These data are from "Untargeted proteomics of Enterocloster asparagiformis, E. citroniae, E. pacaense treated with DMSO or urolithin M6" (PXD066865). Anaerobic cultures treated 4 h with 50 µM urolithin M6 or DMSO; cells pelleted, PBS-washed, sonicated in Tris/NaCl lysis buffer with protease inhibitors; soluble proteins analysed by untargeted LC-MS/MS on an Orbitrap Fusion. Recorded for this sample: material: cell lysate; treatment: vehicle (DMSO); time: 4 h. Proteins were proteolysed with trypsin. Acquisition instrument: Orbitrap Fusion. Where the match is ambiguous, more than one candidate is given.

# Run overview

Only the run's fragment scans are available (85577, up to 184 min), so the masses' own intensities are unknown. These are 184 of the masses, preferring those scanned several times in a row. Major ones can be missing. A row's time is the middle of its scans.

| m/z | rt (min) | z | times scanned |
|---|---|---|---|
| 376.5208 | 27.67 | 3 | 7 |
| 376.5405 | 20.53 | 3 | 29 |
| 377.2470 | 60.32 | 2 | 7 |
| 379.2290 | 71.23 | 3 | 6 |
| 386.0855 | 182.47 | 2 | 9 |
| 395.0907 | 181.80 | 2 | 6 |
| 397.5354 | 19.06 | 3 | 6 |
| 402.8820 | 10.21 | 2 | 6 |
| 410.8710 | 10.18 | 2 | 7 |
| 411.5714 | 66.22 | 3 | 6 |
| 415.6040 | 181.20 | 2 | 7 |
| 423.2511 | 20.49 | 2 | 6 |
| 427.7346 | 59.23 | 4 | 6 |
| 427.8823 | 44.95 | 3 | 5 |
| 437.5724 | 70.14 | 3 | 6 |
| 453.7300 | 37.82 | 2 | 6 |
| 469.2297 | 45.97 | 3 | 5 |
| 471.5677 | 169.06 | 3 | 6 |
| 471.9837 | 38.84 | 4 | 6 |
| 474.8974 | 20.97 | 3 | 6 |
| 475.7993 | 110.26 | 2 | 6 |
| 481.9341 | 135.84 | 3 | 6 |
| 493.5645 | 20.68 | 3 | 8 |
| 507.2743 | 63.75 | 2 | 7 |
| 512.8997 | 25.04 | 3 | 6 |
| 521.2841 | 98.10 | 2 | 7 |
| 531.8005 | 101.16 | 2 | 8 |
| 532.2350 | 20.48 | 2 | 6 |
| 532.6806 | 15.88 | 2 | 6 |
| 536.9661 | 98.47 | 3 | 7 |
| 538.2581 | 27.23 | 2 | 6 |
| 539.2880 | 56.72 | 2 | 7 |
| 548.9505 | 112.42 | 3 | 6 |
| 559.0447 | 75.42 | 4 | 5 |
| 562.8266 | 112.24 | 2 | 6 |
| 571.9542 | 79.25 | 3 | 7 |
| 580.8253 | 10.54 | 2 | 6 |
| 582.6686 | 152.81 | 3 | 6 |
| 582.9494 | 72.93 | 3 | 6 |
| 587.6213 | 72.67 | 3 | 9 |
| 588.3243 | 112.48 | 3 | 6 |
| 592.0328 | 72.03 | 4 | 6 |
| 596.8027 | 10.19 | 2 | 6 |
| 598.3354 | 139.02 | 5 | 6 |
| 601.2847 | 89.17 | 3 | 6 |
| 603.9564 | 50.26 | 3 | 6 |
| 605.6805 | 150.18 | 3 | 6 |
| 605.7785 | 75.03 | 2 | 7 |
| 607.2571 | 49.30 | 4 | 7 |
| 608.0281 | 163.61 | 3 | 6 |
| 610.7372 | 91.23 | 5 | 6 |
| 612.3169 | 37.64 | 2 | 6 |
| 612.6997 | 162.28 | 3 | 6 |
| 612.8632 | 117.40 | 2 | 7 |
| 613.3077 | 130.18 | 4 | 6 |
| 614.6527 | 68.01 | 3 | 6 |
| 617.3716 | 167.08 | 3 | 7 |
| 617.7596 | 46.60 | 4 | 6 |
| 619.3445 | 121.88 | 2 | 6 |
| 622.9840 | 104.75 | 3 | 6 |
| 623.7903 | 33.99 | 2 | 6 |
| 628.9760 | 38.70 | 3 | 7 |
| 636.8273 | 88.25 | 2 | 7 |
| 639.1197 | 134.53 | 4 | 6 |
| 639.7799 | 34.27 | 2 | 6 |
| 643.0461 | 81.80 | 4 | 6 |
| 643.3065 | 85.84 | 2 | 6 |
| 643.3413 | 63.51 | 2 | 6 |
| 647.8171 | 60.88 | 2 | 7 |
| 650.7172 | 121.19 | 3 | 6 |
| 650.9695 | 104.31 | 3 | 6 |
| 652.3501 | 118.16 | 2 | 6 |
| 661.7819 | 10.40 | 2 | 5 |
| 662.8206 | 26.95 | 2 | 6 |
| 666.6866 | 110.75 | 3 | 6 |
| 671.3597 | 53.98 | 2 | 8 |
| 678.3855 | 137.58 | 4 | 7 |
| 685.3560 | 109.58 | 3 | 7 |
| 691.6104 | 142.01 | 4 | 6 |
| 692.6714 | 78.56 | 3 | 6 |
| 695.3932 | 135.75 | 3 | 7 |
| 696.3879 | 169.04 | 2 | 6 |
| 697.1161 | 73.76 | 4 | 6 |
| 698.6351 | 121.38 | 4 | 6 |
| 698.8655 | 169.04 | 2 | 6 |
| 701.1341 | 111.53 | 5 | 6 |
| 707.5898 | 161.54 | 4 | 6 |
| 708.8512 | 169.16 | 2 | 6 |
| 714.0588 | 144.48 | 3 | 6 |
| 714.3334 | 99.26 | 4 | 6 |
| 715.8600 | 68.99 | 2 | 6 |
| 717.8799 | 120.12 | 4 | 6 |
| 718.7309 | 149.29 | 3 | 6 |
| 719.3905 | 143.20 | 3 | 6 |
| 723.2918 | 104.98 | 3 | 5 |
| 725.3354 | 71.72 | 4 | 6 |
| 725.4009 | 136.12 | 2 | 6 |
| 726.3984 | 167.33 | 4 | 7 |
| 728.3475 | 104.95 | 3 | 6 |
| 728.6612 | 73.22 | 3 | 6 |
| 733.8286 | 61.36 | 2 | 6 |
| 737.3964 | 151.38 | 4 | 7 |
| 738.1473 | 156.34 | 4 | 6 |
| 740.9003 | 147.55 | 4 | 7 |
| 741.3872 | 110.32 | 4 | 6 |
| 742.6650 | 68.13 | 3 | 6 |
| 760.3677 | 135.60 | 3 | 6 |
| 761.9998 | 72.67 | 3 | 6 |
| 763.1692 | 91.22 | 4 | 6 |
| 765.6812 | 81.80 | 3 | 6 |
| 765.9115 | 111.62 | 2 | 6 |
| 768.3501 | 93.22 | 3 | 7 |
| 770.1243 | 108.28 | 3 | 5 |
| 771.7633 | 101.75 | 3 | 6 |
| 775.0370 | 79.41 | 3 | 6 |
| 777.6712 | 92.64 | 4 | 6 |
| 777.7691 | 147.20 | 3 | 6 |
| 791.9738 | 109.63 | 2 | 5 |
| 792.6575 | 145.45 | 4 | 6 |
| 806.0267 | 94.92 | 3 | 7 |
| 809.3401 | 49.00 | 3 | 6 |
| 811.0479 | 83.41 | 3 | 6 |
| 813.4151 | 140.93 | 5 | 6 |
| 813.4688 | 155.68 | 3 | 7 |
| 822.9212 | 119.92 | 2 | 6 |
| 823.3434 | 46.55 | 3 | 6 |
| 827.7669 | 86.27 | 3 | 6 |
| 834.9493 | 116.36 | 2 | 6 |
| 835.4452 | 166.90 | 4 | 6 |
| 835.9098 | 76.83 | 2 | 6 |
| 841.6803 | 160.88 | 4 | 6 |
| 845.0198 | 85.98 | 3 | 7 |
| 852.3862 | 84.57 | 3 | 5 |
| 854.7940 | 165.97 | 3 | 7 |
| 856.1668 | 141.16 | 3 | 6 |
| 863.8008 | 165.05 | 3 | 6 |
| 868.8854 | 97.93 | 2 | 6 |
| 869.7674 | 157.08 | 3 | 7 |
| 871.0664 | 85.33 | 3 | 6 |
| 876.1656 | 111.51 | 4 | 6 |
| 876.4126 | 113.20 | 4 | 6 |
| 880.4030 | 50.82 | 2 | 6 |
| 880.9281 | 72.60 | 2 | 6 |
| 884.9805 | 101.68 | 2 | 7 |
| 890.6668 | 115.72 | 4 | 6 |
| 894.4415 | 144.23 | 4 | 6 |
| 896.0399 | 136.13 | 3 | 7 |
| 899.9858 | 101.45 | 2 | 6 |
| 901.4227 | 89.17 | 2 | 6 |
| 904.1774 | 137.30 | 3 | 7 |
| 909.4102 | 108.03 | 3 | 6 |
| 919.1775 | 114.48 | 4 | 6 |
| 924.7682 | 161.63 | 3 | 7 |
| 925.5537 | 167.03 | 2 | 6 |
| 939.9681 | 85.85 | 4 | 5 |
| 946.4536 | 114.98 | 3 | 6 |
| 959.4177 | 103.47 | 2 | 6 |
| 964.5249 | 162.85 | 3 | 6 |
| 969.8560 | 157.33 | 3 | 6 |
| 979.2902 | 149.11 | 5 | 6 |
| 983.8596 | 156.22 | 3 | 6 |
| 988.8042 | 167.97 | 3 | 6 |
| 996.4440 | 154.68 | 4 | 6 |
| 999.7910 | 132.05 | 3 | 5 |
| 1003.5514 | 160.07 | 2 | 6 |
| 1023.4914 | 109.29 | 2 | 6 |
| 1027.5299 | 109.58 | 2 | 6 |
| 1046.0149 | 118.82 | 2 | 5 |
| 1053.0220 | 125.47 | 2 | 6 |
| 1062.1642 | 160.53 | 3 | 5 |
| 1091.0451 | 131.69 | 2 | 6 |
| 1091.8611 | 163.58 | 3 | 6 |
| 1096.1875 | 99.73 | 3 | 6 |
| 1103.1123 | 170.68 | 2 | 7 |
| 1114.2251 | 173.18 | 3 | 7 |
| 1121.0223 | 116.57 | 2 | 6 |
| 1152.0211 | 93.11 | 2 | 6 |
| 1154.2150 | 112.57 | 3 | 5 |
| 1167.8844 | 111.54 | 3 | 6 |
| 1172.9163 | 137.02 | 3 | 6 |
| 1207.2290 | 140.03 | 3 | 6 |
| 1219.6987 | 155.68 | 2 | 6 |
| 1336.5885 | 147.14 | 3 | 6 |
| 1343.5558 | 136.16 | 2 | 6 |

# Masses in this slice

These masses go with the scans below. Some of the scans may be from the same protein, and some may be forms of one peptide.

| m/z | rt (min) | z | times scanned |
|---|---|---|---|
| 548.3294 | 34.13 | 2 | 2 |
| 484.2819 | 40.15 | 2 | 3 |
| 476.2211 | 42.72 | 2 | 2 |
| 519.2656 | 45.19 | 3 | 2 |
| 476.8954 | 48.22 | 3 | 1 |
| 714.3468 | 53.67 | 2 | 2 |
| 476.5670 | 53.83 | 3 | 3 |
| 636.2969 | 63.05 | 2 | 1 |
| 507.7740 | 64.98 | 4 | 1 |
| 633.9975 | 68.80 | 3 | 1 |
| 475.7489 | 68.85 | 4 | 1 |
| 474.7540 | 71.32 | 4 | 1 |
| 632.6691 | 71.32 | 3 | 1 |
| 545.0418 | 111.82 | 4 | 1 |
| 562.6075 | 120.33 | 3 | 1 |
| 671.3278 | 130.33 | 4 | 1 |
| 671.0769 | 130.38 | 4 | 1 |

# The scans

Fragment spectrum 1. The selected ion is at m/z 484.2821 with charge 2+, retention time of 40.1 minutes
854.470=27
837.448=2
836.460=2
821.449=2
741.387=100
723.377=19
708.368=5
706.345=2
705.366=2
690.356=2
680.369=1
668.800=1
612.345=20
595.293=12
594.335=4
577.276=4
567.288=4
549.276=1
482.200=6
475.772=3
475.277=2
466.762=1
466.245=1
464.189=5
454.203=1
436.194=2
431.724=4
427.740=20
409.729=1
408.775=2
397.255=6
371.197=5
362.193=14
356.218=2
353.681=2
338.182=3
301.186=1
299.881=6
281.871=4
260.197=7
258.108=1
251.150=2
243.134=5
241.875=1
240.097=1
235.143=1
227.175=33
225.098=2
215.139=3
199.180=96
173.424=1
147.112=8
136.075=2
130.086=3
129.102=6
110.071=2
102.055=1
Sequences that fit:
1. LLEQSHLK (confidence 0.99)
From: Sugar phosphate isomerase/epimerase (ABID13_002833, A0A3E2VS48, Enterocloster citroniae)
Annotation:
- 102.06: E immonium
- 110.07: H immonium
- 129.10: y1-H2O
- 130.09: y1-NH3
- 147.11: y1
- 199.18: a2
- 215.14: internal LE-CO
- 225.10: internal SH
- 227.18: b2
- 240.10: internal EQ-H2O
- 243.13: internal LE
- 251.15: internal HL
- 258.11: internal EQ
- 260.20: y2
- 338.18: internal SHL
- 356.22: b3
- 362.19: y6-H2O++
- 371.20: y6++
- 397.26: y3
- 427.74: y7++
- 475.28: precursor-H2O++
- 475.77: precursor-NH3++
- 482.20: internal EQSH
- 594.34: y5-H2O
- 612.35: y5
- 680.37: a6
- 690.36: b6-H2O
- 708.37: b6
- 723.38: y6-H2O
- 741.39: y6
- 821.45: b7
- 836.46: y7-H2O
- 837.45: y7-NH3
- 854.47: y7

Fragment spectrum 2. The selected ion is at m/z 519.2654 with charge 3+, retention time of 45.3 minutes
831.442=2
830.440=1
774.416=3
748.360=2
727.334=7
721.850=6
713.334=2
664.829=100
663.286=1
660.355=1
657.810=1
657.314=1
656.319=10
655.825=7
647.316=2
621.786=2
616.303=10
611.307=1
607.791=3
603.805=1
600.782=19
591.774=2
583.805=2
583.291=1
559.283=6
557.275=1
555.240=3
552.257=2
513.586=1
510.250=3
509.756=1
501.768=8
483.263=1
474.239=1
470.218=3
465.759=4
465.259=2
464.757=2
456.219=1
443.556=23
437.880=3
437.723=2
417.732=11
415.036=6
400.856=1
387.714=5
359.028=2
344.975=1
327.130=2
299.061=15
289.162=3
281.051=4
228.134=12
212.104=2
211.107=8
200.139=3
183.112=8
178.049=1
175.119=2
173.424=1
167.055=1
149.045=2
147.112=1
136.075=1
Sequences that fit:
1. LNPNDLDEEGRRK (confidence 0.99)
From: Sugar phosphate isomerase/epimerase (ABID13_002833, A0A3E2VS48, Enterocloster citroniae)
Annotation:
- 147.11: y1
- 200.14: a2
- 211.11: b2-NH3
- 212.10: internal NP
- 228.13: b2
- 327.13: internal PND
- 387.71: y6++
- 443.56: y11+++
- 501.77: y8++
- 513.59: precursor-NH3+++
- 555.24: internal PNDLD
- 559.28: y9++
- 607.79: y10-NH3++
- 616.30: y10++
- 655.83: y11-H2O++
- 656.32: y11-NH3++
- 664.83: y11++
- 713.33: y12-NH3++
- 721.85: y12++
- 774.42: y6

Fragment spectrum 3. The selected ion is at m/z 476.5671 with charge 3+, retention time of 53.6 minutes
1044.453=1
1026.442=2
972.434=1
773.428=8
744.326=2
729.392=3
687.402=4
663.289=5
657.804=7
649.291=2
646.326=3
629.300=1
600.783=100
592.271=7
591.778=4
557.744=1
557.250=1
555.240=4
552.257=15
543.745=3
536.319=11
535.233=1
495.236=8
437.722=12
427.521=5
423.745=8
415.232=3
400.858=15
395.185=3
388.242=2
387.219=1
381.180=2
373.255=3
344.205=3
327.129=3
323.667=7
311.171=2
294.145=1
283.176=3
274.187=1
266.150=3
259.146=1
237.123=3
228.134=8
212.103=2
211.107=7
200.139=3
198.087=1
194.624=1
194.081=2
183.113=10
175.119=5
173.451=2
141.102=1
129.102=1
Relative to scan 2, the neutral mass is about 128.09 Da lighter. Shared peaks include scan 2's b2. Moved by the same mass, divided by the ion's charge: scan 2's y6 to 646.33 (y5 here), y6++ to 323.67 (y5++ here), y8++ to 437.72 (y7++ here), y9++ to 495.24 (y8++ here), y10++ to 552.26 (y9++ here).
Sequences that fit:
1. LNPNDLDEEGRR (confidence 0.99)
From: Sugar phosphate isomerase/epimerase (ABID13_002833, A0A3E2VS48, Enterocloster citroniae)
Annotation:
- 175.12: y1
- 194.62: y3++
- 200.14: a2
- 211.11: b2-NH3
- 212.10: internal NP
- 228.13: b2
- 259.15: y4++
- 323.67: y5++
- 327.13: internal PND
- 381.18: y6++
- 388.24: y3
- 400.86: y10+++
- 437.72: y7++
- 495.24: y8++
- 543.75: y9-NH3++
- 552.26: y9++
- 555.24: internal PNDLD
- 591.78: y10-H2O++
- 592.27: y10-NH3++
- 600.78: y10++
- 629.30: y5-NH3
- 646.33: y5
- 649.29: y11-NH3++
- 657.80: y11++
- 744.33: y6-NH3
- 972.43: y8-NH3

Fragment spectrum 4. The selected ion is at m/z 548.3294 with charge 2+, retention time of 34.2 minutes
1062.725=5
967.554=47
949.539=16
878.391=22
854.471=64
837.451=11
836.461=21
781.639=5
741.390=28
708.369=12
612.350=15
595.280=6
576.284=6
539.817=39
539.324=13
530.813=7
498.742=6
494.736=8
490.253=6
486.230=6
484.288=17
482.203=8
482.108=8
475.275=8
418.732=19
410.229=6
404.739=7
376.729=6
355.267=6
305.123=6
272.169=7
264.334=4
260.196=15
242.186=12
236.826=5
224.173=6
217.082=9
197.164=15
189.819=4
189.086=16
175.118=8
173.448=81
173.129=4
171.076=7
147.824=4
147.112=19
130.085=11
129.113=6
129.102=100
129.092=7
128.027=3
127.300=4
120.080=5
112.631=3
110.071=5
Compared with scan 1, the neutral mass is about 128.09 Da heavier. The peaks in common include that scan's y1, y2, y5, y6 and y7. Shifted by that mass: that scan's b2 to 355.27 (b3 here), b6 to 836.46 (b7 here), b7 to 949.54 (b8 here).
Sequences that fit:
1. KLLEQSHLK (confidence 0.99)
From: Sugar phosphate isomerase/epimerase (ABID13_002833, A0A3E2VS48, Enterocloster citroniae)
Annotation:
- 110.07: H immonium
- 129.10: y1-H2O
- 130.09: y1-NH3
- 147.11: y1
- 224.17: b2-H2O
- 242.19: b2
- 260.20: y2
- 355.27: b3
- 418.73: b7++
- 475.28: b8++
- 484.29: y4
- 539.32: precursor-H2O++
- 539.82: precursor-NH3++
- 612.35: y5
- 741.39: y6
- 836.46: b7
- 837.45: y7-NH3
- 854.47: y7
- 949.54: b8
- 967.55: y8

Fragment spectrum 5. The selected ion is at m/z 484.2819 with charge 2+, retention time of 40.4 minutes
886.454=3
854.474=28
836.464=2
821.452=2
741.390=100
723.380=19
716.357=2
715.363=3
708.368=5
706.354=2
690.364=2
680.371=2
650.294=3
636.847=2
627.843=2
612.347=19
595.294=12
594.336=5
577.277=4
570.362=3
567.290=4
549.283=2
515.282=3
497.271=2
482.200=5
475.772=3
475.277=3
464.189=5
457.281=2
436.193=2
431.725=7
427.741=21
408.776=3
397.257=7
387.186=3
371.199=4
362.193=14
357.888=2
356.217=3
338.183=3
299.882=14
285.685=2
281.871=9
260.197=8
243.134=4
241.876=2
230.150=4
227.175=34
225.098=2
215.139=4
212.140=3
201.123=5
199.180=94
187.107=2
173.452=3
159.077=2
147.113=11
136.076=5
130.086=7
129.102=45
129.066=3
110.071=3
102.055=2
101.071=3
Same precursor as scan 1 and at about the same time. Shared peaks include that scan's y1, y2, y3, y5, y6, y6++, y7 and y7++.
Sequences that fit:
1. LLEQSHLK (confidence 0.99)
From: Sugar phosphate isomerase/epimerase (ABID13_002833, A0A3E2VS48, Enterocloster citroniae)
Annotation:
- 101.07: Q immonium
- 102.06: E immonium
- 110.07: H immonium
- 129.10: y1-H2O
- 130.09: y1-NH3
- 147.11: y1
- 199.18: a2
- 215.14: internal LE-CO
- 225.10: internal SH
- 227.18: b2
- 243.13: internal LE
- 260.20: y2
- 338.18: internal SHL
- 356.22: b3
- 362.19: y6-H2O++
- 371.20: y6++
- 397.26: y3
- 427.74: y7++
- 475.28: precursor-H2O++
- 475.77: precursor-NH3++
- 482.20: internal EQSH
- 594.34: y5-H2O
- 612.35: y5
- 680.37: a6
- 690.36: b6-H2O
- 708.37: b6
- 723.38: y6-H2O
- 741.39: y6
- 821.45: b7
- 836.46: y7-H2O
- 854.47: y7

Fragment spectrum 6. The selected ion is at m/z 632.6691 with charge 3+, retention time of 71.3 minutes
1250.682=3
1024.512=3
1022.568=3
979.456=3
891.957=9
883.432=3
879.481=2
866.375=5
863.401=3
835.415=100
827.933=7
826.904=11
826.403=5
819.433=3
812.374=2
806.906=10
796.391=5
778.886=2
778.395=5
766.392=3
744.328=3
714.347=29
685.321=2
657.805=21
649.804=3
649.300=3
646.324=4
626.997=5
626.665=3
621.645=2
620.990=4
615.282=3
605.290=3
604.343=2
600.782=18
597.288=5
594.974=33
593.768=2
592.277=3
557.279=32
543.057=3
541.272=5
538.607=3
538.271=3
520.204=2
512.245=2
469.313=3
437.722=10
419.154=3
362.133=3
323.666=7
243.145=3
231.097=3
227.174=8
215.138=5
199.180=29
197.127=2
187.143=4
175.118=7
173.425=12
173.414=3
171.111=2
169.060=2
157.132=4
Relative to scan 3, the neutral mass is about 468.31 Da heavier. Shared peaks include scan 3's y1, y5, y5++, y7++, y10++ and y11++.
Sequences that fit:
1. LLGGKLNPNDLDEEGRR (confidence 0.99)
From: Sugar phosphate isomerase/epimerase (ABID13_002833, A0A3E2VS48, Enterocloster citroniae)
Annotation:
- 171.11: internal LG
- 175.12: y1
- 199.18: a2
- 227.17: b2
- 243.15: internal GGK
- 323.67: y5++
- 437.72: y7++
- 469.31: b5
- 538.27: y14+++
- 538.61: y14+++ isotope
- 557.28: y15+++
- 592.28: y10-NH3++
- 594.97: y16+++
- 600.78: y10++
- 626.67: precursor-H2O+++
- 627.00: precursor-NH3+++
- 646.32: y5
- 657.81: y11++
- 714.35: y12++
- 744.33: y6-NH3
- 778.40: y13++
- 806.91: y14++
- 826.40: y15-H2O++
- 826.90: y15-NH3++
- 835.42: y15++
- 891.96: y16++
- 1022.57: b10
- 1250.68: b12

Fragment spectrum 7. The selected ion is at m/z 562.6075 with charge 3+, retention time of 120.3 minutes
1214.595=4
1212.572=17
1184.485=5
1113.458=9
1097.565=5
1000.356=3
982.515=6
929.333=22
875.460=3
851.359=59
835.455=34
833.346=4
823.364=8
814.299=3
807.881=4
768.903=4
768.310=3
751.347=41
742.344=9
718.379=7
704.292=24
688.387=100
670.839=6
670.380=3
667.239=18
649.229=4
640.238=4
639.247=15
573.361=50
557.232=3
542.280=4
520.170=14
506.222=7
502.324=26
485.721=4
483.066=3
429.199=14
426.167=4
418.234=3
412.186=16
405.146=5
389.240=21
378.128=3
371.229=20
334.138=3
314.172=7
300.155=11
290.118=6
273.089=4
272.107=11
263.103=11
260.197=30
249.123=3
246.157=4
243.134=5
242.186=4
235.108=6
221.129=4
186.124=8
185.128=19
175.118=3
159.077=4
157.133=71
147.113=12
Sequences that fit:
1. AIC[+58.0055]KDDFFDAIELK (confidence 0.90)
From: Sugar phosphate isomerase/epimerase (ABID13_002833, A0A3E2VS48, Enterocloster citroniae)
Annotation:
- 147.11: y1
- 157.13: a2
- 185.13: b2
- 235.11: internal DF-CO
- 242.19: y2-H2O
- 243.13: internal IE
- 260.20: y2
- 263.10: internal DF
- 290.12: internal C[+58.0055]K
- 300.16: internal DAI
- 314.17: internal AIE
- 334.14: internal FDA
- 371.23: y3-H2O
- 378.13: internal DDF
- 389.24: y3
- 405.15: internal C[+58.0055]KD
- 418.23: y7++
- 429.20: internal DAIE
- 502.32: y4
- 506.22: internal KDDF
- 520.17: internal C[+58.0055]KDD
- 557.23: b9++
- 573.36: y5
- 670.38: y6-H2O
- 670.84: y11++
- 688.39: y6
- 704.29: b6
- 742.34: y12-H2O++
- 751.35: y12++
- 807.88: y13++
- 823.36: a7
- 833.35: b7-H2O
- 835.46: y7
- 851.36: b7
- 982.52: y8
- 1113.46: b9
- 1184.49: b10
- 1212.57: y10

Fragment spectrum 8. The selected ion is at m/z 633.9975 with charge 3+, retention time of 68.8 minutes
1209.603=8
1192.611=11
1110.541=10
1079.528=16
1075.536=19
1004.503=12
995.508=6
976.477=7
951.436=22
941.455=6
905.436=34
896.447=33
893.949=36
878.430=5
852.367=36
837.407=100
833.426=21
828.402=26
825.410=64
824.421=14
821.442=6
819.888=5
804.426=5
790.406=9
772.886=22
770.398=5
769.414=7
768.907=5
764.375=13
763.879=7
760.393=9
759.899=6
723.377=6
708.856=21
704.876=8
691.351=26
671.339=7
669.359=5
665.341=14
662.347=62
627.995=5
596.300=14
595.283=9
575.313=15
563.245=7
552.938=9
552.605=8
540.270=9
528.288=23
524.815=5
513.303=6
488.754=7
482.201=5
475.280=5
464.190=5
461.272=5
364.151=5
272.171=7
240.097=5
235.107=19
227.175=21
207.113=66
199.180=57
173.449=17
Compared with scan 1, this peptide measures about 932.42 Da heavier. Recurring here: scan 1's b2. Moved by the same mass, divided by the ion's charge: scan 1's y1 to 1079.53 (y9 here), y2 to 1192.61 (y10 here), y6++ to 837.41 (y14++ here), y7++ to 893.95 (y15++ here).
Sequences that fit:
1. LLEQSHLKVC[+58.0055]YGAQPR (confidence 0.90)
From: Sugar phosphate isomerase/epimerase (ABID13_002833, A0A3E2VS48, Enterocloster citroniae)
Annotation:
- 199.18: a2
- 227.18: b2
- 272.17: y2
- 475.28: b8++
- 482.20: internal EQSH
- 524.82: b9++
- 528.29: y5
- 540.27: y9++
- 596.30: y15+++
- 628.00: precursor-H2O+++
- 665.34: y11++
- 691.35: y6
- 708.86: y12++
- 763.88: y13-H2O++
- 764.38: y13-NH3++
- 772.89: y13++
- 804.43: b7-NH3
- 828.40: y14-H2O++
- 837.41: y14++
- 852.37: y7
- 893.95: y15++
- 951.44: y8
- 1079.53: y9
- 1192.61: y10
Looks chimeric with: SFEQAKVDVAYSNTNVK [z=3] - b2 235.11, b3 364.15, y4 461.27, b5 563.25, y5 575.31, y6 662.35, b7 790.41, y7 825.41, y8 896.45, b8 905.44, b9 1004.50, b10 1075.54, y10 1110.54, y11 1209.60

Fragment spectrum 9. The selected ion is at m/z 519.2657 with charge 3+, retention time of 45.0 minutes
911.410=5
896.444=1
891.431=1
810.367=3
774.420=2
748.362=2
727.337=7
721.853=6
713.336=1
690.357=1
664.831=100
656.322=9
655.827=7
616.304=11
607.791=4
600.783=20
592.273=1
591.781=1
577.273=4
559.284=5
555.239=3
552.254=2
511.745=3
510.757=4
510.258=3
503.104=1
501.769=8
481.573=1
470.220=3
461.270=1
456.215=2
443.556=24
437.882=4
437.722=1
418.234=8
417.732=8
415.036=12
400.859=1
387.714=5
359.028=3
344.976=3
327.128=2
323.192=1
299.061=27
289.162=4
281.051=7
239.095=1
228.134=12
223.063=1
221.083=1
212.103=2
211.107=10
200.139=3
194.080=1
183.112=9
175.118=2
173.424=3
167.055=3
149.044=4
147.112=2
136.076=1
Same precursor as scan 2 and at about the same time. Shared peaks include scan 2's y6, y6++, y8++, y9++, y10++, y11++, y11+++ and y12++.
Sequences that fit:
1. LNPNDLDEEGRRK (confidence 0.99)
From: Sugar phosphate isomerase/epimerase (ABID13_002833, A0A3E2VS48, Enterocloster citroniae)
Annotation:
- 147.11: y1
- 200.14: a2
- 211.11: b2-NH3
- 212.10: internal NP
- 228.13: b2
- 323.19: y5++
- 327.13: internal PND
- 387.71: y6++
- 443.56: y11+++
- 481.57: y12+++
- 501.77: y8++
- 555.24: internal PNDLD
- 559.28: y9++
- 607.79: y10-NH3++
- 616.30: y10++
- 655.83: y11-H2O++
- 656.32: y11-NH3++
- 664.83: y11++
- 713.34: y12-NH3++
- 721.85: y12++
- 774.42: y6
- 911.41: b8

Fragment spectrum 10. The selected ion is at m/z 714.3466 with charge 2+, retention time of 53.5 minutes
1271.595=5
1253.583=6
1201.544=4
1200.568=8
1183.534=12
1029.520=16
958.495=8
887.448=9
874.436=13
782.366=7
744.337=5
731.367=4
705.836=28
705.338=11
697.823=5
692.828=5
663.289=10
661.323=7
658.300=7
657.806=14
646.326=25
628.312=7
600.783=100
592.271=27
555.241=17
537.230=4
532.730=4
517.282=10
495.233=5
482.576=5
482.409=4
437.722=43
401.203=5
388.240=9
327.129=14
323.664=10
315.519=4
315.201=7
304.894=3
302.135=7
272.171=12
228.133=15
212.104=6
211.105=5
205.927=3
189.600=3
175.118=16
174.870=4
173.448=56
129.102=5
Same neutral mass as scan 3, in a different charge state and at about the same time. Recurring here: scan 3's b2, y1, y3, y5, y7++, y8++, y10++ and y11++.
Sequences that fit:
1. LNPNDLDEEGRR (confidence 0.99)
From: Sugar phosphate isomerase/epimerase (ABID13_002833, A0A3E2VS48, Enterocloster citroniae)
Annotation:
- 175.12: y1
- 211.11: b2-NH3
- 212.10: internal NP
- 228.13: b2
- 327.13: internal PND
- 388.24: y3
- 437.72: y7++
- 495.23: y8++
- 517.28: y4
- 537.23: b5-NH3
- 555.24: internal PNDLD
- 592.27: y10-NH3++
- 600.78: y10++
- 628.31: y5-H2O
- 646.33: y5
- 657.81: y11++
- 705.34: precursor-H2O++
- 705.84: precursor-NH3++
- 782.37: b7
- 874.44: y7
- 1183.53: y10-NH3
- 1200.57: y10
- 1253.58: b11

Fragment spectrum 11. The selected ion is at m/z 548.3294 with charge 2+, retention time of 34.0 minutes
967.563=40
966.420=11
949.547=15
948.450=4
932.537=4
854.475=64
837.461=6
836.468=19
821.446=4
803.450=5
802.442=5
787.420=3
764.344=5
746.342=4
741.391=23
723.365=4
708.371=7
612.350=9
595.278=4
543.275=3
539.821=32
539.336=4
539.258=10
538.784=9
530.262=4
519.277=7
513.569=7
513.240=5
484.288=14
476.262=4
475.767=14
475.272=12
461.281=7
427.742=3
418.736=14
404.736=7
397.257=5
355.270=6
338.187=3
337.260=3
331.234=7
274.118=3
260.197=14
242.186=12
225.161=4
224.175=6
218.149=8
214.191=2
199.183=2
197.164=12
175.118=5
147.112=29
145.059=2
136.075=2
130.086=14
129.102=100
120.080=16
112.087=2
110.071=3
Same precursor as scan 4 and at about the same time. Recurring here: that scan's b8++, y1, y2, y4, y5, y6, y7 and y8.
Sequences that fit:
1. KLLEQSHLK (confidence 0.99)
From: Sugar phosphate isomerase/epimerase (ABID13_002833, A0A3E2VS48, Enterocloster citroniae)
Annotation:
- 110.07: H immonium
- 129.10: y1-H2O
- 130.09: y1-NH3
- 147.11: y1
- 214.19: a2
- 224.18: b2-H2O
- 225.16: b2-NH3
- 242.19: b2
- 260.20: y2
- 337.26: b3-H2O
- 355.27: b3
- 397.26: y3
- 418.74: b7++
- 427.74: y7++
- 475.27: b8++
- 475.77: y8-NH3++
- 484.29: y4
- 539.82: precursor-NH3++
- 612.35: y5
- 741.39: y6
- 836.47: b7
- 837.46: y7-NH3
- 854.48: y7
- 932.54: b8-NH3
- 949.55: b8
- 967.56: y8

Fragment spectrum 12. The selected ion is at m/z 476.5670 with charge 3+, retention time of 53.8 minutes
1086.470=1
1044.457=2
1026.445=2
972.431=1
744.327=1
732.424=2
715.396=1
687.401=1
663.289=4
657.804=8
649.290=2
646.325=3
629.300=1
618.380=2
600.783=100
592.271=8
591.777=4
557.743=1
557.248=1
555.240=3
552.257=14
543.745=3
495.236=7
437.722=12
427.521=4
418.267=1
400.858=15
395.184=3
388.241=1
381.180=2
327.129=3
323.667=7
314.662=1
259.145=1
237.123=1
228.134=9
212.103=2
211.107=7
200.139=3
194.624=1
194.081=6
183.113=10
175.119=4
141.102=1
Same precursor as scan 3 and at about the same time. Shared peaks include that scan's y5++, y6++, y7++, y8++, y9++, y10++, y10+++ and y11++.
Sequences that fit:
1. LNPNDLDEEGRR (confidence 0.99)
From: Sugar phosphate isomerase/epimerase (ABID13_002833, A0A3E2VS48, Enterocloster citroniae)
Annotation:
- 175.12: y1
- 194.62: y3++
- 200.14: a2
- 211.11: b2-NH3
- 212.10: internal NP
- 228.13: b2
- 259.15: y4++
- 314.66: y5-H2O++
- 323.67: y5++
- 327.13: internal PND
- 381.18: y6++
- 388.24: y3
- 400.86: y10+++
- 437.72: y7++
- 495.24: y8++
- 543.75: y9-NH3++
- 552.26: y9++
- 555.24: internal PNDLD
- 591.78: y10-H2O++
- 592.27: y10-NH3++
- 600.78: y10++
- 629.30: y5-NH3
- 646.33: y5
- 649.29: y11-NH3++
- 657.80: y11++
- 744.33: y6-NH3
- 972.43: y8-NH3
- 1086.47: y9-NH3

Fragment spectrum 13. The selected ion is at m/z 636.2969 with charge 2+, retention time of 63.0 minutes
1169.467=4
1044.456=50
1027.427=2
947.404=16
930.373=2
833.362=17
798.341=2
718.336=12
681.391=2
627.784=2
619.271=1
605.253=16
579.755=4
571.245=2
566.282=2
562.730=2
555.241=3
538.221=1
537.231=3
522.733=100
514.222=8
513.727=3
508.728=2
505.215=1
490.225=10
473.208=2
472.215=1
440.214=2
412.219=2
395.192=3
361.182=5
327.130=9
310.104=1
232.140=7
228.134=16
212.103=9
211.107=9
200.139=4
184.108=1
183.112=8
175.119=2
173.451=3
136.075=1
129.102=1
Against scan 10, the neutral mass is about 156.10 Da lighter. Recurring here: scan 10's b2 and y1. Moved by the same mass: that scan's y3 to 232.14 (y2 here), y4 to 361.18 (y3 here), y5 to 490.23 (y4 here), y7 to 718.34 (y6 here), y10 to 1044.46 (y9 here).
Sequences that fit:
1. LNPNDLDEEGR (confidence 0.99)
From: Sugar phosphate isomerase/epimerase (ABID13_002833, A0A3E2VS48, Enterocloster citroniae)
Annotation:
- 175.12: y1
- 184.11: internal NP-CO
- 200.14: a2
- 211.11: b2-NH3
- 212.10: internal NP
- 228.13: b2
- 232.14: y2
- 327.13: internal PND
- 361.18: y3
- 440.21: internal PNDL
- 472.22: y4-H2O
- 490.23: y4
- 513.73: y9-H2O++
- 514.22: y9-NH3++
- 522.73: y9++
- 537.23: b5-NH3
- 555.24: internal PNDLD
- 571.25: y10-NH3++
- 579.76: y10++
- 605.25: y5
- 627.78: precursor-NH3++
- 718.34: y6
- 833.36: y7
- 930.37: y8-NH3
- 947.40: y8
- 1027.43: y9-NH3
- 1044.46: y9

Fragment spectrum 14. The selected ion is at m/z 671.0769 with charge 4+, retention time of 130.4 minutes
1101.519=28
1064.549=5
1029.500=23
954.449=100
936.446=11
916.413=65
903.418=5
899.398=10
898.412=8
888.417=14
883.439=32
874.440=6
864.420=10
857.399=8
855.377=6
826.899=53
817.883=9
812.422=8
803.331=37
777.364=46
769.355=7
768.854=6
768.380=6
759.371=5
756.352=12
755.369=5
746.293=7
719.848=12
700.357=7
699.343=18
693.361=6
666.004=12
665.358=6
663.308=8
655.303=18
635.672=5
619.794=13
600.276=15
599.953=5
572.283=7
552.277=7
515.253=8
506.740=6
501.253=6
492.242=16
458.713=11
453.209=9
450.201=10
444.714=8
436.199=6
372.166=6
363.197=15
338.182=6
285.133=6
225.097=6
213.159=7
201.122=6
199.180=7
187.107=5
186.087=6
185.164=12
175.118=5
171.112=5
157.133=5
Sequences that fit:
1. MTHNNFGLLVDLSHFPTTYETSR as its M+1 isotope (confidence 0.90)
From: a variant or close relative of Sugar phosphate isomerase/epimerase (ABID13_002833, A0A3E2VS48, Enterocloster citroniae)
Annotation:
- 171.11: internal GL
- 175.12: y1
- 185.16: internal LV-CO
- 201.12: internal LS
- 213.16: internal LV
- 225.10: internal SH
- 285.13: internal HF
- 338.18: internal LSH
- 363.20: y3
- 372.17: internal SHF
- 453.21: internal DLSH
- 492.24: y4
- 619.79: y10++
- 655.30: y5
- 663.31: y11++
- 719.85: y12++
- 756.35: y6
- 768.85: y13-NH3++
- 769.36: y13-NH3++ isotope
- 777.36: y13++
- 826.90: y14++
- 857.40: y7
- 874.44: y15-H2O++
- 883.44: y15++
- 936.45: y8-H2O
- 954.45: y8
- 1101.52: y9

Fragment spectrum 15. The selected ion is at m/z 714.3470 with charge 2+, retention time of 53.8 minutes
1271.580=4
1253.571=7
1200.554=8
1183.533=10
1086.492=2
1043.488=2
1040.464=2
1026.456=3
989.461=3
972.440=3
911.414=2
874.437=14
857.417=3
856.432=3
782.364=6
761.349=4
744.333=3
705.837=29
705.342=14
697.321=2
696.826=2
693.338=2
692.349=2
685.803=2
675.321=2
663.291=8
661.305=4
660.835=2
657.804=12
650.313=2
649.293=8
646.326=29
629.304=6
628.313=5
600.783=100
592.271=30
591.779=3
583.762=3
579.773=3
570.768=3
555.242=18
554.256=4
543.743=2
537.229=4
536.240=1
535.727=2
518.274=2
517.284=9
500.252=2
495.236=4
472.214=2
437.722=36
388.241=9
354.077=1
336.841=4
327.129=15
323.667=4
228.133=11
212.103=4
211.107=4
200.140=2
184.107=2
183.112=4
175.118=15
The same neutral mass as scan 3, at another charge and at about the same time. Recurring here: scan 3's b2, y1, y3, y5, y7++, y8++, y10++ and y11++.
Sequences that fit:
1. LNPNDLDEEGRR (confidence 0.99)
From: Sugar phosphate isomerase/epimerase (ABID13_002833, A0A3E2VS48, Enterocloster citroniae)
Annotation:
- 175.12: y1
- 184.11: internal NP-CO
- 200.14: a2
- 211.11: b2-NH3
- 212.10: internal NP
- 228.13: b2
- 327.13: internal PND
- 388.24: y3
- 437.72: y7++
- 472.21: internal EEGR
- 495.24: y8++
- 500.25: y4-NH3
- 517.28: y4
- 536.24: b5-H2O
- 537.23: b5-NH3
- 543.74: y9-NH3++
- 554.26: b5
- 555.24: internal PNDLD
- 591.78: y10-H2O++
- 592.27: y10-NH3++
- 600.78: y10++
- 628.31: y5-H2O
- 629.30: y5-NH3
- 646.33: y5
- 649.29: y11-NH3++
- 650.31: b6-NH3
- 657.80: y11++
- 705.34: precursor-H2O++
- 705.84: precursor-NH3++
- 744.33: y6-NH3
- 761.35: y6
- 782.36: b7
- 856.43: y7-H2O
- 857.42: y7-NH3
- 874.44: y7
- 911.41: b8
- 972.44: y8-NH3
- 989.46: y8
- 1040.46: b9
- 1086.49: y9-NH3
- 1183.53: y10-NH3
- 1200.55: y10
- 1253.57: b11

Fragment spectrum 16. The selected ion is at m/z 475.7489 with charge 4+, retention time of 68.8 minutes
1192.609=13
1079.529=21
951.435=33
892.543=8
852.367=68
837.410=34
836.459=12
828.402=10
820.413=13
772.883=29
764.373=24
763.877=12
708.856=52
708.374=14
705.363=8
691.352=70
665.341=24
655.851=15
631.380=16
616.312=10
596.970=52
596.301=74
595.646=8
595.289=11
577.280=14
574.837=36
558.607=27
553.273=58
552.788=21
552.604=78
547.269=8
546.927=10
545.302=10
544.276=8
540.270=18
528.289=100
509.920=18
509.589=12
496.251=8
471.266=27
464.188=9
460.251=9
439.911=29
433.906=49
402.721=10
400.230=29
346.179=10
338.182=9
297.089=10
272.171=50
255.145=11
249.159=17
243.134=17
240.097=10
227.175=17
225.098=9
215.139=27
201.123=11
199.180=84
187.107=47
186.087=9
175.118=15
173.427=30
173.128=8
The same neutral mass as scan 8, in a different charge state and at about the same time. Shared peaks include scan 8's y9, y9++, y10, y11++, y12++, y13++, y14++ and y15+++.
Sequences that fit:
1. LLEQSHLKVC[+58.0055]YGAQPR (confidence 0.90)
From: Sugar phosphate isomerase/epimerase (ABID13_002833, A0A3E2VS48, Enterocloster citroniae)
Annotation:
- 175.12: y1
- 199.18: a2
- 215.14: internal LE-CO
- 225.10: internal SH
- 227.18: b2
- 243.13: internal LE
- 255.15: y2-NH3
- 272.17: y2
- 338.18: internal SHL
- 346.18: y6++
- 400.23: y3
- 471.27: y4
- 528.29: y5
- 540.27: y9++
- 558.61: y14+++
- 596.30: y15+++
- 665.34: y11++
- 691.35: y6
- 708.37: b6
- 708.86: y12++
- 763.88: y13-H2O++
- 764.37: y13-NH3++
- 772.88: y13++
- 828.40: y14-H2O++
- 837.41: y14++
- 852.37: y7
- 951.44: y8
- 1079.53: y9
- 1192.61: y10

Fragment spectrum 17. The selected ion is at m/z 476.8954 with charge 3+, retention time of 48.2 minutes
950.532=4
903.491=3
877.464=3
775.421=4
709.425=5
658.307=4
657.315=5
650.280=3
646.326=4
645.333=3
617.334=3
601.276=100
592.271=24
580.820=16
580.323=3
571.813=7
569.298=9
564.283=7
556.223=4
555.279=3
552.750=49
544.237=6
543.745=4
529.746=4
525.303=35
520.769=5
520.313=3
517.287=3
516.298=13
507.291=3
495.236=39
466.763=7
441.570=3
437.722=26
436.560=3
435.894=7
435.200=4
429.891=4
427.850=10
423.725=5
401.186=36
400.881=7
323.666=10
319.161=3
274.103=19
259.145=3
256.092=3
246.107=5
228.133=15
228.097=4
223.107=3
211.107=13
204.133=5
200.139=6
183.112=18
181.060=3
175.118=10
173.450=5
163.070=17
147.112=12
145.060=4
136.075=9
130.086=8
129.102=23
Against scan 3, this peptide measures about 0.98 Da heavier. The peaks in common include scan 3's b2, y1, y4++, y5, y5++, y7++ and y8++. Shifted by that mass, divided by the ion's charge: that scan's y9++ to 552.75, y10++ to 601.28, y10+++ to 401.19.
Sequences that fit:
1. LNPN[+0.9840]DLDEEGRR (confidence 0.99)
From: Sugar phosphate isomerase/epimerase (ABID13_002833, A0A3E2VS48, Enterocloster citroniae)
Annotation:
- 175.12: y1
- 200.14: a2
- 211.11: b2-NH3
- 228.13: b2
- 259.15: y4++
- 323.67: y5++
- 401.19: y10+++
- 437.72: y7++
- 495.24: y8++
- 517.29: y4
- 543.75: y9-H2O++
- 544.24: y9-NH3++
- 552.75: y9++
- 556.22: internal PN[+0.9840]DLD
- 592.27: y10-H2O++
- 601.28: y10++
- 646.33: y5

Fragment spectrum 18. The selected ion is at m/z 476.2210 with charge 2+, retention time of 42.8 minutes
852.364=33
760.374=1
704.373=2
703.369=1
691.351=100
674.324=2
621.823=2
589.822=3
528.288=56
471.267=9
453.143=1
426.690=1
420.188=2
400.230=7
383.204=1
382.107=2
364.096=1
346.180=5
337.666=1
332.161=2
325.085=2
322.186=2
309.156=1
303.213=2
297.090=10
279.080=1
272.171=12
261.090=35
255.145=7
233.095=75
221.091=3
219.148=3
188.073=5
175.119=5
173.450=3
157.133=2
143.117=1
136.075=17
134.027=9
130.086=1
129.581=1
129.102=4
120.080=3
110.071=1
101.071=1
Relative to scan 16, the neutral mass is about 948.54 Da lighter. Shared peaks include scan 16's y1, y2, y3, y4, y5, y6, y6++ and y7.
Sequences that fit:
1. VC[+58.0055]YGAQPR (confidence 0.90)
From: Sugar phosphate isomerase/epimerase (ABID13_002833, A0A3E2VS48, Enterocloster citroniae)
Annotation:
- 101.07: Q immonium
- 136.08: Y immonium
- 175.12: y1
- 221.09: internal YG
- 233.10: a2
- 255.15: y2-NH3
- 261.09: b2
- 272.17: y2
- 297.09: internal C[+58.0055]Y-CO
- 325.09: internal C[+58.0055]Y
- 337.67: y6-NH3++
- 346.18: y6++
- 382.11: internal C[+58.0055]YG
- 383.20: y3-NH3
- 400.23: y3
- 420.19: internal YGAQ
- 426.69: y7++
- 453.14: internal C[+58.0055]YGA
- 471.27: y4
- 528.29: y5
- 674.32: y6-NH3
- 691.35: y6
- 852.36: y7

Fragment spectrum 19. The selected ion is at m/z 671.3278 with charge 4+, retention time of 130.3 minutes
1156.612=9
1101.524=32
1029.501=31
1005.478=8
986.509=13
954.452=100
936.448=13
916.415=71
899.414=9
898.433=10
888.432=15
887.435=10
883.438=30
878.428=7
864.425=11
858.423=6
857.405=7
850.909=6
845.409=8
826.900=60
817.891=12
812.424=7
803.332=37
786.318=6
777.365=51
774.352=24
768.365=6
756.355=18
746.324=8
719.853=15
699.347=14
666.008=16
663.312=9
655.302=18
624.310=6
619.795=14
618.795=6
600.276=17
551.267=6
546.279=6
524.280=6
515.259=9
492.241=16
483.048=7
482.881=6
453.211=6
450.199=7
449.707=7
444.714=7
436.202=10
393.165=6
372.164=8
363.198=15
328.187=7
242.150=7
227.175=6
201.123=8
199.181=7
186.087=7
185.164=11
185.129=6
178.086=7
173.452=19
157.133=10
Sequences that fit:
1. MTHNNFGLLVDLSHFPTTYETSR as its M+2 isotope (confidence 0.85)
2. MTHNN[+0.9840]FGLLVDLSHFPTTYETSR as its M+1 isotope (confidence 0.05)
3. MTHN[+0.9840]NFGLLVDLSHFPTTYETSR as its M+1 isotope (confidence 0.05)
The extra dalton could be deamidation or an isotope peak.
From: a variant or close relative of Sugar phosphate isomerase/epimerase (ABID13_002833, A0A3E2VS48, Enterocloster citroniae)
Annotation for the leading candidate:
- 199.18: internal LL-CO
- 201.12: internal LS
- 227.18: internal LL
- 328.19: internal LVD
- 363.20: y3
- 372.16: internal SHF
- 453.21: internal DLSH
- 492.24: y4
- 551.27: y9++
- 619.80: y10++
- 655.30: y5
- 663.31: y11++
- 719.85: y12++
- 756.36: y6
- 768.37: y13-H2O++
- 777.37: y13++
- 817.89: y14-H2O++
- 826.90: y14++
- 857.41: y7
- 883.44: y15++
- 936.45: y8-H2O
- 954.45: y8
- 1101.52: y9

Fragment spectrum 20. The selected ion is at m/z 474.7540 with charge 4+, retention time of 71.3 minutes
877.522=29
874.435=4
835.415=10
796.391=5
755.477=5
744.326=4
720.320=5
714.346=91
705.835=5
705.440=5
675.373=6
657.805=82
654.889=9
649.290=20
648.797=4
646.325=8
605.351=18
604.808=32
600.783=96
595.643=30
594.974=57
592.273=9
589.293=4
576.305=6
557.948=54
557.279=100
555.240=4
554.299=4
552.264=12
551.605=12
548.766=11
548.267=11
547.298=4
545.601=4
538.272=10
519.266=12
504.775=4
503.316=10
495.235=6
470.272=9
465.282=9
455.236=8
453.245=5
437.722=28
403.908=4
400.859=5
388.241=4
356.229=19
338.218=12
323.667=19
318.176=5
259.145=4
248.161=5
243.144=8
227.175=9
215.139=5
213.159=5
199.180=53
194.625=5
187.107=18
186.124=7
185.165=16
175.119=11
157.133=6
The same neutral mass as scan 6, at another charge and at about the same time. Recurring here: scan 6's y7++, y10++, y11++, y12++, y14+++, y15++, y15+++ and y16+++.
Sequences that fit:
1. LLGGKLNPNDLDEEGRR (confidence 0.99)
From: Sugar phosphate isomerase/epimerase (ABID13_002833, A0A3E2VS48, Enterocloster citroniae)
Annotation:
- 175.12: y1
- 186.12: internal GK
- 194.63: y3++
- 199.18: a2
- 227.18: b2
- 243.14: internal GGK
- 259.15: y4++
- 323.67: y5++
- 356.23: internal KLN
- 388.24: y3
- 400.86: y10+++
- 437.72: y7++
- 495.24: y8++
- 519.27: y13+++
- 538.27: y14+++
- 555.24: internal PNDLD
- 557.28: y15+++
- 592.27: y10-NH3++
- 594.97: y16+++
- 600.78: y10++
- 646.33: y5
- 648.80: y11-H2O++
- 649.29: y11-NH3++
- 657.81: y11++
- 705.84: y12-NH3++
- 714.35: y12++
- 744.33: y6-NH3
- 835.42: y15++
- 874.44: y7

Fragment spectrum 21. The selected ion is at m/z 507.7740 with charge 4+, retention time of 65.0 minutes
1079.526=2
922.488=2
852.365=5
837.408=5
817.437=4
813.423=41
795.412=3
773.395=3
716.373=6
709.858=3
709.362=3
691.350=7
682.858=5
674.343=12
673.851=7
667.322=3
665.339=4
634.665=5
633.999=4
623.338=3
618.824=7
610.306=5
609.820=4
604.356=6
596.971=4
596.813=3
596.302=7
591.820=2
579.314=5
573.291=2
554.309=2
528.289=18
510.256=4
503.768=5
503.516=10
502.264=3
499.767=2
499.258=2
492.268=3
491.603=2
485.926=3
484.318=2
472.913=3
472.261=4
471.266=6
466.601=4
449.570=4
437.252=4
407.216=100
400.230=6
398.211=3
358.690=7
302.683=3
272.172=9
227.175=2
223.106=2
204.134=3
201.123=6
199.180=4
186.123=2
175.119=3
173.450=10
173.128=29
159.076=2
Relative to scan 8, this peptide measures about 128.10 Da heavier. Shared peaks include that scan's y2, y5, y6, y7, y9, y11++, y14++ and y15+++.
Sequences that fit:
1. KLLEQSHLKVC[+58.0055]YGAQPR (confidence 0.90)
From: Sugar phosphate isomerase/epimerase (ABID13_002833, A0A3E2VS48, Enterocloster citroniae)
Annotation:
- 175.12: y1
- 272.17: y2
- 398.21: y10+++
- 400.23: y3
- 471.27: y4
- 472.91: y12+++
- 484.32: b4
- 503.52: precursor-NH3++++
- 503.77: precursor-NH3++++ isotope
- 528.29: y5
- 596.30: y15+++
- 596.81: y10++
- 634.00: y16+++
- 665.34: y11++
- 691.35: y6
- 837.41: y14++
- 852.37: y7
- 1079.53: y9

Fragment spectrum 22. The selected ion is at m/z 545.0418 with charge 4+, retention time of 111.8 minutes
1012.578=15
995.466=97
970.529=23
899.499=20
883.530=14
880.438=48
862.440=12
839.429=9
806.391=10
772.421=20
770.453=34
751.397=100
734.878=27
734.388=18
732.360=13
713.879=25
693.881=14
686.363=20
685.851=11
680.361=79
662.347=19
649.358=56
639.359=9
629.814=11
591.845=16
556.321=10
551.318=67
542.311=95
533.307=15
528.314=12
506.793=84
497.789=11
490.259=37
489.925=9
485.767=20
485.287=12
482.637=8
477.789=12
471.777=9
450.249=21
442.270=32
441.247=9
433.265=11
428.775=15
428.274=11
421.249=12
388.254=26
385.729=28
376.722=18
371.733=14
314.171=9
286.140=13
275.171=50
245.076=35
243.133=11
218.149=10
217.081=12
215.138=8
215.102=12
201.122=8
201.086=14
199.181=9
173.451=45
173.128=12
Sequences that fit:
1. RKAEATLIEAVDEAEYLGAK (confidence 0.99)
From: Sugar phosphate isomerase/epimerase (ABID13_002833, A0A3E2VS48, Enterocloster citroniae)
Annotation:
- 201.09: internal AE
- 201.12: y2-NH3
- 215.10: internal VD
- 215.14: internal TL
- 217.08: internal DE-CO
- 218.15: y2
- 243.13: internal IE
- 245.08: internal DE
- 275.17: y3
- 286.14: internal AVD
- 314.17: internal IEA
- 376.72: b7-H2O++
- 385.73: b7++
- 388.25: y4
- 433.27: b8-H2O++
- 442.27: b8++
- 485.29: b4
- 497.79: b9-H2O++
- 506.79: b9++
- 533.31: b10-H2O++
- 542.31: b10++
- 551.32: y5
- 556.32: b5
- 591.85: b11++
- 639.36: b6-H2O
- 649.36: b12++
- 662.35: y6-H2O
- 680.36: y6
- 713.88: b13++
- 751.40: y7
- 770.45: b7
- 880.44: y8
- 883.53: b8
- 995.47: y9
- 1012.58: b9

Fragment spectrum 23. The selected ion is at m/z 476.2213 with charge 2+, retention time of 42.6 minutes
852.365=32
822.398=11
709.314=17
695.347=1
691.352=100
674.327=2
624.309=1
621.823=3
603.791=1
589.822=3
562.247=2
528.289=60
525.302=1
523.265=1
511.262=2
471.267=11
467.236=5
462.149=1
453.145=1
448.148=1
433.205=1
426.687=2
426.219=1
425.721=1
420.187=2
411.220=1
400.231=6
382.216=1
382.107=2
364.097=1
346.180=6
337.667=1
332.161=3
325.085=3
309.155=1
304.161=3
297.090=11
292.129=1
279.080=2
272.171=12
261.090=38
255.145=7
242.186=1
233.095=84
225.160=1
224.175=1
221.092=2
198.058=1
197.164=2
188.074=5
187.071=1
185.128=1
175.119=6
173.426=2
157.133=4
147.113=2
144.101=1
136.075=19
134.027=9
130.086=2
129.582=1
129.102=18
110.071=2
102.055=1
Same precursor as scan 18 and at about the same time. The peaks in common include that scan's y2, y3, y4, y5, y6, y6++, y7 and y7++.
Sequences that fit:
1. VC[+58.0055]YGAQPR (confidence 0.90)
From: Sugar phosphate isomerase/epimerase (ABID13_002833, A0A3E2VS48, Enterocloster citroniae)
Annotation:
- 136.08: Y immonium
- 175.12: y1
- 221.09: internal YG
- 233.10: a2
- 255.15: y2-NH3
- 261.09: b2
- 272.17: y2
- 292.13: internal YGA
- 297.09: internal C[+58.0055]Y-CO
- 325.09: internal C[+58.0055]Y
- 337.67: y6-NH3++
- 346.18: y6++
- 382.11: internal C[+58.0055]YG
- 382.22: y3-H2O
- 400.23: y3
- 420.19: internal YGAQ
- 426.69: y7++
- 453.15: internal C[+58.0055]YGA
- 471.27: y4
- 511.26: y5-NH3
- 528.29: y5
- 674.33: y6-NH3
- 691.35: y6
- 852.37: y7

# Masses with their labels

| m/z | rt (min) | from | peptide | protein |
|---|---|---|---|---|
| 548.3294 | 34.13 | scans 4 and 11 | KLLEQSHLK | Sugar phosphate isomerase/epimerase (A0A3E2VS48) |
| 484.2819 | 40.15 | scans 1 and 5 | LLEQSHLK | Sugar phosphate isomerase/epimerase (A0A3E2VS48) |
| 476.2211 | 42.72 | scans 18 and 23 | VC[+58.0055]YGAQPR | Sugar phosphate isomerase/epimerase (A0A3E2VS48) |
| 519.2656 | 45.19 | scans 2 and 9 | LNPNDLDEEGRRK | Sugar phosphate isomerase/epimerase (A0A3E2VS48) |
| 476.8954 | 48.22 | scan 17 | LNPN[+0.9840]DLDEEGRR | Sugar phosphate isomerase/epimerase (A0A3E2VS48) |
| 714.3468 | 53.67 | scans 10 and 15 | LNPNDLDEEGRR | Sugar phosphate isomerase/epimerase (A0A3E2VS48) |
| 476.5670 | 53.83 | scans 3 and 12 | LNPNDLDEEGRR | Sugar phosphate isomerase/epimerase (A0A3E2VS48) |
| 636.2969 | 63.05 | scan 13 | LNPNDLDEEGR | Sugar phosphate isomerase/epimerase (A0A3E2VS48) |
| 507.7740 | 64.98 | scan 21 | KLLEQSHLKVC[+58.0055]YGAQPR | Sugar phosphate isomerase/epimerase (A0A3E2VS48) |
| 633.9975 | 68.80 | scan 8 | LLEQSHLKVC[+58.0055]YGAQPR | Sugar phosphate isomerase/epimerase (A0A3E2VS48) |
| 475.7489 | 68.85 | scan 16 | LLEQSHLKVC[+58.0055]YGAQPR | Sugar phosphate isomerase/epimerase (A0A3E2VS48) |
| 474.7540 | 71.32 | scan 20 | LLGGKLNPNDLDEEGRR | Sugar phosphate isomerase/epimerase (A0A3E2VS48) |
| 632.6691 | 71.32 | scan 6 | LLGGKLNPNDLDEEGRR | Sugar phosphate isomerase/epimerase (A0A3E2VS48) |
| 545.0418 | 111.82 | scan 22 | RKAEATLIEAVDEAEYLGAK | Sugar phosphate isomerase/epimerase (A0A3E2VS48) |
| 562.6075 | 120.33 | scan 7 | AIC[+58.0055]KDDFFDAIELK | Sugar phosphate isomerase/epimerase (A0A3E2VS48) |
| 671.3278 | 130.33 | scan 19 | MTHNNFGLLVDLSHFPTTYETSR as its M+2 isotope | a variant or close relative of Sugar phosphate isomerase/epimerase (A0A3E2VS48) |
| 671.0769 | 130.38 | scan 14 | MTHNNFGLLVDLSHFPTTYETSR as its M+1 isotope | a variant or close relative of Sugar phosphate isomerase/epimerase (A0A3E2VS48) |

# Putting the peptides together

- Scans 1, 2, 3, 4, 5, 6, 7, 8, 9, 10, 11, 12, 13, 14, 15, 16, 17, 18, 19, 20, 21, 22 and 23: 12 peptides of Sugar phosphate isomerase/epimerase (ABID13_002833, A0A3E2VS48, Enterocloster citroniae) or of its close relatives.